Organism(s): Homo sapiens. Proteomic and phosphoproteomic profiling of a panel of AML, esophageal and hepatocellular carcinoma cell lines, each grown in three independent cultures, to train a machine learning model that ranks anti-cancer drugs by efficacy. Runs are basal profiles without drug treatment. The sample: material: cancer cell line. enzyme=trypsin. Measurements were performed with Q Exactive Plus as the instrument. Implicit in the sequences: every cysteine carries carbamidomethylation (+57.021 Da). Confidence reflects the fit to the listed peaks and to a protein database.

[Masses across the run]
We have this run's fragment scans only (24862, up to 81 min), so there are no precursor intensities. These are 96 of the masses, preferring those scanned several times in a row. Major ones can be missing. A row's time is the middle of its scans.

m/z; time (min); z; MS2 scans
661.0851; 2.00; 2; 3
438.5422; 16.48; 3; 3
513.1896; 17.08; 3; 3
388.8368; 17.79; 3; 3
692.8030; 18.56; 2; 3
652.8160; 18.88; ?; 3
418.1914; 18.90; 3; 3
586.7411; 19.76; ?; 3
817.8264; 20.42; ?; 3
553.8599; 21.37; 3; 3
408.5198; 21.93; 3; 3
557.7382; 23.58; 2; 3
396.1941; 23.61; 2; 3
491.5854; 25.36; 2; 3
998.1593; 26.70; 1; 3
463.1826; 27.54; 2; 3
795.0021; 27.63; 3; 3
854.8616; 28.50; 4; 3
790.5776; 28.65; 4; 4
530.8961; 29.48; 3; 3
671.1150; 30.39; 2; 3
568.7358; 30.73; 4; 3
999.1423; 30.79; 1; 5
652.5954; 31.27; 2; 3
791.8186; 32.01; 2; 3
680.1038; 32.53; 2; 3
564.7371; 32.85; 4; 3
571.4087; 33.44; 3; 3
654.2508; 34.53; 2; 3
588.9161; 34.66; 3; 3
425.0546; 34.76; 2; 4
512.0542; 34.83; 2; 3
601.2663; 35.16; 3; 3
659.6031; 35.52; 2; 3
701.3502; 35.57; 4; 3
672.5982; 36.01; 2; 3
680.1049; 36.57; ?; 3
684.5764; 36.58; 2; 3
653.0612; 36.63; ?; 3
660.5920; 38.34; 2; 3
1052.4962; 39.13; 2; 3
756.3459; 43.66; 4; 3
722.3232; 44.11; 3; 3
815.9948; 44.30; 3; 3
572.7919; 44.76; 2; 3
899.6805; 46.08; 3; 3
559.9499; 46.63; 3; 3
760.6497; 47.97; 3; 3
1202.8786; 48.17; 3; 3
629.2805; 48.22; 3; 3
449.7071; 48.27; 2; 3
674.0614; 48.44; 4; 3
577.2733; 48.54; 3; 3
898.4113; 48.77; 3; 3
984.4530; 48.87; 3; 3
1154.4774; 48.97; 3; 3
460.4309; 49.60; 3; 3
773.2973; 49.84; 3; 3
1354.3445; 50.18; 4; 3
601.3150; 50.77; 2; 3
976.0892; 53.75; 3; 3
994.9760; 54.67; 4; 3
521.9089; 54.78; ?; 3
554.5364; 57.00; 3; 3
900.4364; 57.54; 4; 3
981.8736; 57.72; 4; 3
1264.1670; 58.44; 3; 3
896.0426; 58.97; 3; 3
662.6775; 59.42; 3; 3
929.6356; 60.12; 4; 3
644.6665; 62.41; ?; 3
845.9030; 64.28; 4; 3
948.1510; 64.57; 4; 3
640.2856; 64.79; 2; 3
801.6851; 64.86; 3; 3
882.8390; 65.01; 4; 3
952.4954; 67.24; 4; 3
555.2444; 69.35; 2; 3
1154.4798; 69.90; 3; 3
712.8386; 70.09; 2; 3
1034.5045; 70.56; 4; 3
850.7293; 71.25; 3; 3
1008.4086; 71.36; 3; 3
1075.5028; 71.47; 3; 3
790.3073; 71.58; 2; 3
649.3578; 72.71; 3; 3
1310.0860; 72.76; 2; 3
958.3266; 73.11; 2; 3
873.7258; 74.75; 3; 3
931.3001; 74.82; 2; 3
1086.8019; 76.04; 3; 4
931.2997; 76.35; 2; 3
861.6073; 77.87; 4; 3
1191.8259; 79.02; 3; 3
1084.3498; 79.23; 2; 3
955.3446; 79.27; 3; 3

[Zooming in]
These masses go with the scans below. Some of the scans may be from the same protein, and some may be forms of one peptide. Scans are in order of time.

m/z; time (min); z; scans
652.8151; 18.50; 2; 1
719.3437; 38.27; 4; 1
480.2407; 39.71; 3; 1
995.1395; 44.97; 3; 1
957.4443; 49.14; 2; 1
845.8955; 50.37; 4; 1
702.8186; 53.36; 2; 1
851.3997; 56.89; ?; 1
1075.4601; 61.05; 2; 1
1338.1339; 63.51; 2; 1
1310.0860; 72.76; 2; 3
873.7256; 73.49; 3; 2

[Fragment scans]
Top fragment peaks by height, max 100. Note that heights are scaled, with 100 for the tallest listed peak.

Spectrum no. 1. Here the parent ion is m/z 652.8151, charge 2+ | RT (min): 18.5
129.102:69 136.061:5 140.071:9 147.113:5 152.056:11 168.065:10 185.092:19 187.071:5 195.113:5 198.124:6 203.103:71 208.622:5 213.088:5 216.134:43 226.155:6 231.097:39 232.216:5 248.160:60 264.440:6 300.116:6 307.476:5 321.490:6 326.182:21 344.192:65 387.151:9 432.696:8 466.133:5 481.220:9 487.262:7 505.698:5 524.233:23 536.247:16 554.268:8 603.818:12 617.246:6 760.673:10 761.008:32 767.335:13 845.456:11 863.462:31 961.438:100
Plausible peptides:
1) SKQPPPAS(ph)SPTK	40%
2) SKQPPPASS(ph)PTK	40%
3) SKQPPPASSPT(ph)K	20%
Positional isomers that this scan does not fully resolve.
Marked peaks, assuming the first: y1 at 147.113, y2 at 248.160, y7 at 767.335, y8++ at 432.696, y9 at 961.438, y9++ at 481.220, b2 at 216.134, b3 at 344.192, y1-H2O at 129.102, y9-H3PO4 at 863.462, y10-H2O++ at 536.247, b2-H2O at 198.124, b3-H2O at 326.182, int SP at 185.092, int PP at 195.113

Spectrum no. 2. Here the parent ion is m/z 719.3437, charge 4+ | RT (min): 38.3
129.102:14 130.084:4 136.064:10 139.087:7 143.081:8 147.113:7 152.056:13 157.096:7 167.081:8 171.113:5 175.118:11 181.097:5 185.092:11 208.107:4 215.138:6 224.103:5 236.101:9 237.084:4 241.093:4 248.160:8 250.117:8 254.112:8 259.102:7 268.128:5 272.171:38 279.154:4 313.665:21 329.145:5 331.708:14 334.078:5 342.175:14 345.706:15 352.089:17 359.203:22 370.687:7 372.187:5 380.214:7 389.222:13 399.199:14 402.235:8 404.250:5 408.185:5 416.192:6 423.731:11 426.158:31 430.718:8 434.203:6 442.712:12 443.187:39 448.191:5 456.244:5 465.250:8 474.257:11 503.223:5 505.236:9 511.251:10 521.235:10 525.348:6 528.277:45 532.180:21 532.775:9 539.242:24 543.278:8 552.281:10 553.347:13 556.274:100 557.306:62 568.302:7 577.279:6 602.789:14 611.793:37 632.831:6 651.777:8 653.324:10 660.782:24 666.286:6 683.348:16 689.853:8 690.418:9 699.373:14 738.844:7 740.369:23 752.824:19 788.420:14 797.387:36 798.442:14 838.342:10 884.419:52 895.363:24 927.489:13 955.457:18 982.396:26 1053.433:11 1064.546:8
Plausible peptides:
1) SVRPIHSS(ph)TSS(ph)PTISIHEVGHTGVTK	35%
2) SVRPIHS(ph)STSS(ph)PTISIHEVGHTGVTK	25%
3) SVRPIHSS(ph)TS(ph)SPTISIHEVGHTGVTK	10%
4) SVRPIHS(ph)STS(ph)SPTISIHEVGHTGVTK	5%
5) other	25%
Positional isomers that this scan does not fully resolve.
Marked peaks, assuming the first: y1 at 147.113, y2 at 248.160, y4 at 404.250, y7 at 699.373, y8 at 798.442, y9 at 927.489, y10 at 1064.546, y10++ at 532.775, y12++ at 632.831, y15++ at 788.420, b5 at 553.347, b6++ at 345.706, b7++ at 389.222, y1-H2O at 129.102, y1-NH3 at 130.084, b7-H2O++ at 380.214, b8-H3PO4++ at 423.731, b9-H3PO4++ at 474.257, a5 at 525.348

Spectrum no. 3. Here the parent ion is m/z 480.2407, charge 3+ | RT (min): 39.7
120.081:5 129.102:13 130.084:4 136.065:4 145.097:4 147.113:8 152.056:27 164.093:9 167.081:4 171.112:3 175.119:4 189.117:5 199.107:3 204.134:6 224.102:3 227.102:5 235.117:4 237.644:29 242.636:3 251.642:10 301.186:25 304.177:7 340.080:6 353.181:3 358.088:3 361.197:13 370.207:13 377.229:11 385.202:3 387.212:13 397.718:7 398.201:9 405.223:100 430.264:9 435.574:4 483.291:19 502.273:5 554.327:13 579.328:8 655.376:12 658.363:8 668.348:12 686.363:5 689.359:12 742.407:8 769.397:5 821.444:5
Plausible peptides:
1) RFTPPSTALS(ph)PGK	99%
Marked peaks: y1 at 147.113, y2 at 204.134, y3 at 301.186, b2 at 304.177, b3 at 405.223, b4 at 502.273, b4++ at 251.642, b6 at 686.363, y1-H2O at 129.102, y1-NH3 at 130.084, y4-H3PO4 at 370.207, y5-H3PO4 at 483.291, y6-H3PO4 at 554.327, y7-H3PO4 at 655.376, y8-H3PO4 at 742.407, b3-H2O at 387.212, b4-H2O++ at 242.636, b6-H2O at 668.348, b7-H2O at 769.397, b7-H2O++ at 385.202, a3 at 377.229, a6 at 658.363, int TP-CO at 171.112, int TP at 199.107, immonium F at 120.081

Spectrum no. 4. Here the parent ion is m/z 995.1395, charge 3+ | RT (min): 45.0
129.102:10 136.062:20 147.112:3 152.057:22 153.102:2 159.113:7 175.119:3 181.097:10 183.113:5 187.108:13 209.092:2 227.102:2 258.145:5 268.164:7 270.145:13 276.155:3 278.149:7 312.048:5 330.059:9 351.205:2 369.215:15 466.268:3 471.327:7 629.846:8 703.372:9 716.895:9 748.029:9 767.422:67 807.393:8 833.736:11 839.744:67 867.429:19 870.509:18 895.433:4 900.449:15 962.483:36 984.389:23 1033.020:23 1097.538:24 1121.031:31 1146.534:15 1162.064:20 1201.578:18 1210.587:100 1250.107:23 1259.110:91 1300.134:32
Plausible peptides:
1) VSVT(ph)PPEESQNSDTPPRPDRLPLDEK	85%
2) other	15%
Marked peaks: y1 at 147.112, y2 at 276.155, y7 at 870.509, y12++ at 716.895, y13++ at 767.422, y18++ at 1033.020, y19++ at 1097.538, y20++ at 1162.064, y21++ at 1210.587, y22++ at 1259.110, b2 at 187.108, y1-H2O at 129.102, y2-H2O at 258.145, y21-H2O++ at 1201.578, y22-H2O++ at 1250.107, b3-H2O at 268.164, b4-H3PO4 at 369.215, b5-H3PO4 at 466.268, a2 at 159.113, parent-H3PO4+++ at 962.483, int PE-H2O at 209.092, int PE at 227.102

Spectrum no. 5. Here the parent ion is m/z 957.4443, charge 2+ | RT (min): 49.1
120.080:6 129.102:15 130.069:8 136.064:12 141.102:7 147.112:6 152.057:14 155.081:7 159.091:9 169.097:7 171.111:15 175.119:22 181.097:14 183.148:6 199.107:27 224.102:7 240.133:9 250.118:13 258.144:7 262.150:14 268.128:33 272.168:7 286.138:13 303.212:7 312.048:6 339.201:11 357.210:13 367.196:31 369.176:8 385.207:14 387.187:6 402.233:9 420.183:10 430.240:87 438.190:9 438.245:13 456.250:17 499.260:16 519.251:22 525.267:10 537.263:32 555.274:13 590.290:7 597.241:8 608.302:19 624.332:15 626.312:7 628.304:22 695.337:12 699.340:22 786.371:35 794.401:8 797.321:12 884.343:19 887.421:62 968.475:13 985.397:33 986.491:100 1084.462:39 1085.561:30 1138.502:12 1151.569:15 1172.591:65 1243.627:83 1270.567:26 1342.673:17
Plausible peptides:
1) STPTSVASVVTSAES(ph)PASR	99%
Marked peaks: y1 at 175.119, y2 at 262.150, y4 at 430.240, y5 at 597.241, y7 at 797.321, y8 at 884.343, y9 at 985.397, y10 at 1084.462, y12 at 1270.567, b3 at 286.138, b4 at 387.187, y5-H3PO4 at 499.260, y6-H3PO4 at 628.304, y7-H3PO4 at 699.340, y8-H3PO4 at 786.371, y9-H3PO4 at 887.421, y10-H3PO4 at 986.491, y11-H3PO4 at 1085.561, y12-H3PO4 at 1172.591, y13-H3PO4 at 1243.627, y14-H3PO4 at 1342.673, b3-H2O at 268.128, b4-H2O at 369.176, b6-H2O at 555.274, b7-H2O at 626.312, a3 at 258.144, int PA-CO at 141.102, int PA at 169.097, int VA at 171.111, int TP-H2O at 181.097, int TP at 199.107, int VASV at 357.210, int PTSV at 385.207

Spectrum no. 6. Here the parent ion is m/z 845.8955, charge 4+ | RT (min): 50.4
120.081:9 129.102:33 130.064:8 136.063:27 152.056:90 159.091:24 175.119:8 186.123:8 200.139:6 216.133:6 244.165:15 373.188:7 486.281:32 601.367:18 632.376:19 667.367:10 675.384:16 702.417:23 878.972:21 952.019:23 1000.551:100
Plausible peptides:
1) SKSS(ph)PTS(ph)PTSCTPPPRPPVLEEWTSAAKPK	15%
2) SKSS(ph)PTSPTSCT(ph)PPPRPPVLEEWTSAAKPK	5%
3) SKSSPTS(ph)PTSCT(ph)PPPRPPVLEEWTSAAKPK	5%
4) other	75%
Positional isomers that this scan does not fully resolve.
Marked peaks, assuming the first: y2 at 244.165, y6 at 601.367, y7 at 702.417, y17++ at 952.019, y18++ at 1000.551, y18+++ at 667.367, b2 at 216.133, y1-H2O at 129.102, int AK at 200.139, immonium W at 159.091

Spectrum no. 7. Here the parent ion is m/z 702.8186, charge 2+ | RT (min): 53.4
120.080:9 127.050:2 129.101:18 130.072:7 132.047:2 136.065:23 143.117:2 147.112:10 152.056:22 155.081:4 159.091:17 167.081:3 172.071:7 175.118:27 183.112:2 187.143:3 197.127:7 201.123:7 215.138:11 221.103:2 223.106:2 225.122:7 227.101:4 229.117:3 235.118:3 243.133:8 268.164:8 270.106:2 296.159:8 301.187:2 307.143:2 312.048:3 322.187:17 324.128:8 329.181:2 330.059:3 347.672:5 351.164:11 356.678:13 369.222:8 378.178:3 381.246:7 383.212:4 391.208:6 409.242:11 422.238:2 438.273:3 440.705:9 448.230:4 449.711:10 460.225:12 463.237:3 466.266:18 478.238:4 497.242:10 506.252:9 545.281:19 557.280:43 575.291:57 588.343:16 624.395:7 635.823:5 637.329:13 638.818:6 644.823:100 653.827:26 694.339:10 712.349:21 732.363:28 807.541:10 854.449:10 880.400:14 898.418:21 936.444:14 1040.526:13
Plausible peptides:
1) (pyro)-QAILGEHPSS(ph)FR	80%
2) (pyro)-QAILGEHPS(ph)SFR	20%
Positional isomers that this scan does not fully resolve.
Marked peaks, assuming the first: y1 at 175.118, y2 at 322.187, b3 at 296.159, b4 at 409.242, b5 at 466.266, b7 at 732.363, y3-H3PO4 at 391.208, y4-H3PO4 at 478.238, y5-H3PO4 at 575.291, y6-H3PO4 at 712.349, y6-H3PO4++ at 356.678, y8-H3PO4 at 898.418, y8-H3PO4++ at 449.711, y9-H3PO4++ at 506.252, a2 at 155.081, a3 at 268.164, a4 at 381.246, parent-H3PO4++ at 653.827, int GEH at 324.128, immonium F at 120.080

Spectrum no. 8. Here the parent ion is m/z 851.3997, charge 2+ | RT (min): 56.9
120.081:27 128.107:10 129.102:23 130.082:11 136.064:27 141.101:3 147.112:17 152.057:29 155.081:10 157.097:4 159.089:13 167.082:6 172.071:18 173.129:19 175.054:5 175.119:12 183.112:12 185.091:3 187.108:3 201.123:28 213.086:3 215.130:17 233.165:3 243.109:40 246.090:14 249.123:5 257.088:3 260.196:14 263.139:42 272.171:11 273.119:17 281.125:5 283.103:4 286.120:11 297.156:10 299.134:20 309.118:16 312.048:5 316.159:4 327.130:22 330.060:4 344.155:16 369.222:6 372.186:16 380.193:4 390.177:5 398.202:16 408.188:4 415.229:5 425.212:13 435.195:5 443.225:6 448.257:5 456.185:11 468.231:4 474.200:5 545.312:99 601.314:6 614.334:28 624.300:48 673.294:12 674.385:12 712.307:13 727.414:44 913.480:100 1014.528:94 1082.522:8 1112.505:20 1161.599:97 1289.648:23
Plausible peptides:
1) VTNGAFTGEIS(ph)PGMIK	99%
Marked peaks: y1 at 147.112, y2 at 260.196, y4 at 448.257, y5 at 545.312, y6 at 712.307, y10 at 1112.505, b2 at 201.123, b4 at 372.186, b5 at 443.225, y1-H2O at 129.102, y6-H3PO4 at 614.334, y7-H3PO4 at 727.414, y9-H3PO4 at 913.480, y10-H3PO4 at 1014.528, y11-H3PO4 at 1161.599, y13-H3PO4 at 1289.648, b2-H2O at 183.112, b3-H2O at 297.156, b5-H2O at 425.212, a2 at 173.129, a5 at 415.229, int PG at 155.081, int NG at 172.071, int NGA at 243.109, int FT at 249.123, int TNG at 273.119, int PGM at 286.120, int TNGA at 344.155, int NGAF at 390.177, immonium F at 120.081

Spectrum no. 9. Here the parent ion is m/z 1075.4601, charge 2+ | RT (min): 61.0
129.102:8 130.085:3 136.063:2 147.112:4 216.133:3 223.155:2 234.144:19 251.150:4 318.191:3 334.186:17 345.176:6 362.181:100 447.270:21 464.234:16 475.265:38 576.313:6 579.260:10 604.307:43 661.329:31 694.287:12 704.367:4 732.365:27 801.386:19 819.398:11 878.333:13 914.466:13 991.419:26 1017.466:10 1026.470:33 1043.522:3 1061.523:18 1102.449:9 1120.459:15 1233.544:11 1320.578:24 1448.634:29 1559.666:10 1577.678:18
Plausible peptides:
1) (pyro)-QLHLEGASLELS(ph)DDDTESK	99%
Marked peaks: y1 at 147.112, y2 at 234.144, y4 at 464.234, y5 at 579.260, y6 at 694.287, b3 at 362.181, b4 at 475.265, b5 at 604.307, b6 at 661.329, b7 at 732.365, b8 at 819.398, b10 at 1061.523, y1-H2O at 129.102, y1-NH3 at 130.085, y2-H2O at 216.133, y3-H2O at 345.176, y8-H3PO4 at 878.333, y9-H3PO4 at 991.419, y10-H3PO4 at 1120.459, y11-H3PO4 at 1233.544, y12-H3PO4 at 1320.578, y14-H3PO4 at 1448.634, y15-H3PO4 at 1577.678, b8-H2O at 801.386, b9-H2O at 914.466, b10-H2O at 1043.522, a3 at 334.186, a4 at 447.270, a5 at 576.313, a7 at 704.367, parent-H3PO4++ at 1026.470, int LH-CO at 223.155, int LH at 251.150

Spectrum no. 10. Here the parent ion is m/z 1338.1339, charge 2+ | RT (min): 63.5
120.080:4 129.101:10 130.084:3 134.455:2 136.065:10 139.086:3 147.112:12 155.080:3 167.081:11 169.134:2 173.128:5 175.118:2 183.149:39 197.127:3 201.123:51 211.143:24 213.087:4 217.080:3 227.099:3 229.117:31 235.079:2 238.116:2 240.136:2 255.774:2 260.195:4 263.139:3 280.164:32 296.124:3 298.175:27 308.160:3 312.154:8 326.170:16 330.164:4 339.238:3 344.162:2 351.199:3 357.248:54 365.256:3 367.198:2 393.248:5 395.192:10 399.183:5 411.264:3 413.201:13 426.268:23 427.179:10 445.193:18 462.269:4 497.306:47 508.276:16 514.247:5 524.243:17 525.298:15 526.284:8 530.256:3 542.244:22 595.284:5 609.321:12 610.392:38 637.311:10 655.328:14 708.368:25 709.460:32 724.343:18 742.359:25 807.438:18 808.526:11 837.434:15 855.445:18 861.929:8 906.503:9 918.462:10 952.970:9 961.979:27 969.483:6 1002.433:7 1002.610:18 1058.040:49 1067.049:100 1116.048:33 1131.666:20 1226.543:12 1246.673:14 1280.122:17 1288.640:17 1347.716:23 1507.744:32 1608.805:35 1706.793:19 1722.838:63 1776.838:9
Plausible peptides:
1) DITDPLSLNTCTDEGHVVLAS(ph)PLK	99%
Marked peaks: y1 at 147.112, y2 at 260.195, y3 at 357.248, y4 at 524.243, y5 at 595.284, y6 at 708.368, y7 at 807.438, y8 at 906.503, y15 at 1706.793, y20++ at 1116.048, b2 at 229.117, b3 at 330.164, b4 at 445.193, b5 at 542.244, b6 at 655.328, b7 at 742.359, b8 at 855.445, b9 at 969.483, y1-H2O at 129.101, y1-NH3 at 130.084, y3-H2O at 339.238, y4-H3PO4 at 426.268, y5-H3PO4 at 497.306, y6-H3PO4 at 610.392, y7-H3PO4 at 709.460, y8-H3PO4 at 808.526, y10-H3PO4 at 1002.610, y12-H3PO4 at 1246.673, y13-H3PO4 at 1347.716, y14-H3PO4 at 1507.744, y15-H3PO4 at 1608.805, y16-H3PO4 at 1722.838, y16-H3PO4++ at 861.929, y17-H3PO4++ at 918.462, y18-H3PO4++ at 961.979, y20-H3PO4++ at 1067.049, b3-H2O at 312.154, b4-H2O at 427.179, b6-H2O at 637.311, b7-H2O at 724.343, b8-H2O at 837.434, a2 at 201.123, a5 at 514.247, int PL-CO at 183.149, int PL at 211.143, int DP at 213.087, int TD at 217.080, int PLS-H2O at 280.164, int PLS at 298.175, int DPL at 326.170, int DPLS at 413.201, int PLSLN at 525.298

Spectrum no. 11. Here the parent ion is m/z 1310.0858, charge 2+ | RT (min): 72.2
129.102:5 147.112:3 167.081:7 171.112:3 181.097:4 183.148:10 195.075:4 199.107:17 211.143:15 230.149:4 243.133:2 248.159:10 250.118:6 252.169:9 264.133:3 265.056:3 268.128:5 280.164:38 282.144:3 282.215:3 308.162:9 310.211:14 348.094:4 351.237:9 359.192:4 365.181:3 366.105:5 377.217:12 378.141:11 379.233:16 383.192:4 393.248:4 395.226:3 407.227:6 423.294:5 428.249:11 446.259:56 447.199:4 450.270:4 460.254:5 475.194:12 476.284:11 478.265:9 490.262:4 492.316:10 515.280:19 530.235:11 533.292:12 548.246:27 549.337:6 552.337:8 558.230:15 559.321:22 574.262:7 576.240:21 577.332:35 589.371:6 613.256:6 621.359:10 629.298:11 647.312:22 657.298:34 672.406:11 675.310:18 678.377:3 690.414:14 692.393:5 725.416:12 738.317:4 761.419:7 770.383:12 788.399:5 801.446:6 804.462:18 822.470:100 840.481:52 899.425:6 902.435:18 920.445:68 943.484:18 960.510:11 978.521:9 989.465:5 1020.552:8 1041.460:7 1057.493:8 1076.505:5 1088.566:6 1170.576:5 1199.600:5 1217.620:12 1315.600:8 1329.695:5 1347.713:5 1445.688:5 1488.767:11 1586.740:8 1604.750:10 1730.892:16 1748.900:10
Plausible peptides:
1) TPS(ph)PLVLEGTIEQSS(ph)PPLS(ph)PTTK	95%
Marked peaks: y1 at 147.112, y2 at 248.159, y4 at 446.259, y5 at 613.256, y8 at 920.445, b2 at 199.107, b3 at 366.105, b5 at 576.240, b6 at 675.310, b7 at 788.399, b13 at 1445.688, y1-H2O at 129.102, y2-H2O at 230.149, y4-H2O at 428.249, y5-H3PO4 at 515.280, y7-H3PO4 at 725.416, y8-H3PO4 at 822.470, y8-H2O at 902.435, y9-H3PO4 at 989.465, y10-H3PO4 at 1076.505, y15-H3PO4 at 1604.750, b2-H2O at 181.097, b3-H3PO4 at 268.128, b3-H2O at 348.094, b4-H3PO4 at 365.181, b5-H3PO4 at 478.265, b5-H2O at 558.230, b6-H3PO4 at 577.332, b6-H2O at 657.298, b7-H3PO4 at 690.414, b7-H2O at 770.383, b8-H2O at 899.425, b10-H2O at 1057.493, b11-H2O at 1170.576, b13-H3PO4 at 1347.713, a2 at 171.112, a5 at 548.246, a6 at 647.312, int PL-CO at 183.148, int PL at 211.143, int LE at 243.133, int PS(ph) at 265.056, int PLV at 310.211, int S(ph)PL at 378.141, int PLVL at 423.294, int PS(ph)PL at 475.194, int PLVLE at 552.337, int PS(ph)PLV at 574.262

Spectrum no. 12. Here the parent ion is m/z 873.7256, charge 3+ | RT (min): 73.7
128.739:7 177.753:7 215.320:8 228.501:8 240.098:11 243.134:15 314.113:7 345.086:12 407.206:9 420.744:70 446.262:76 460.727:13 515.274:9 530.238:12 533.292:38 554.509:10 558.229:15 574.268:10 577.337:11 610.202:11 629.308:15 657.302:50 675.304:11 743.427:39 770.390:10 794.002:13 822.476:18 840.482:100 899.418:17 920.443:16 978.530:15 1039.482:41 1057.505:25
Plausible peptides:
1) T(ph)PS(ph)PLVLEGTIEQSS(ph)PPLSPTTK	55%
2) T(ph)PS(ph)PLVLEGTIEQS(ph)SPPLSPTTK	30%
3) other	15%
Positional isomers that this scan does not fully resolve.
Marked peaks, assuming the first: y4 at 446.262, y5 at 533.292, y7 at 743.427, y8 at 840.482, y8++ at 420.744, y8-H2O at 822.476, b5-H3PO4 at 558.229, b6-H3PO4 at 657.302, b7-H3PO4 at 770.390, b8-H3PO4 at 899.418, int LE at 243.134

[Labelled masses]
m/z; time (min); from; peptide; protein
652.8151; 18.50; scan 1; SKQPPPAS(ph)SPTK (site uncertain); CRYBG1
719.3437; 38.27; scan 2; SVRPIHSS(ph)TSS(ph)PTISIHEVGHTGVTK (only a guess); PHKA2, if the peptide is right
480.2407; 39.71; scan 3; RFTPPSTALS(ph)PGK; RUNX1
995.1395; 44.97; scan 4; VSVT(ph)PPEESQNSDTPPRPDRLPLDEK; PTPN12
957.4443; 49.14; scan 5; STPTSVASVVTSAES(ph)PASR; GATAD2A
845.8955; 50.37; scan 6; SKSS(ph)PTS(ph)PTSCTPPPRPPVLEEWTSAAKPK (only a guess); RASGRP2, if the peptide is right
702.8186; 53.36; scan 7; (pyro)-QAILGEHPSS(ph)FR (site uncertain); HNRNPLL
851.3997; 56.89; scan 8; VTNGAFTGEIS(ph)PGMIK; TPI1
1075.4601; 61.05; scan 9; (pyro)-QLHLEGASLELS(ph)DDDTESK; MYH10
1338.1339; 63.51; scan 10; DITDPLSLNTCTDEGHVVLAS(ph)PLK; MEPCE
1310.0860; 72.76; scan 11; TPS(ph)PLVLEGTIEQSS(ph)PPLS(ph)PTTK; LSP1
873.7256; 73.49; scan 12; T(ph)PS(ph)PLVLEGTIEQSS(ph)PPLSPTTK (site uncertain); LSP1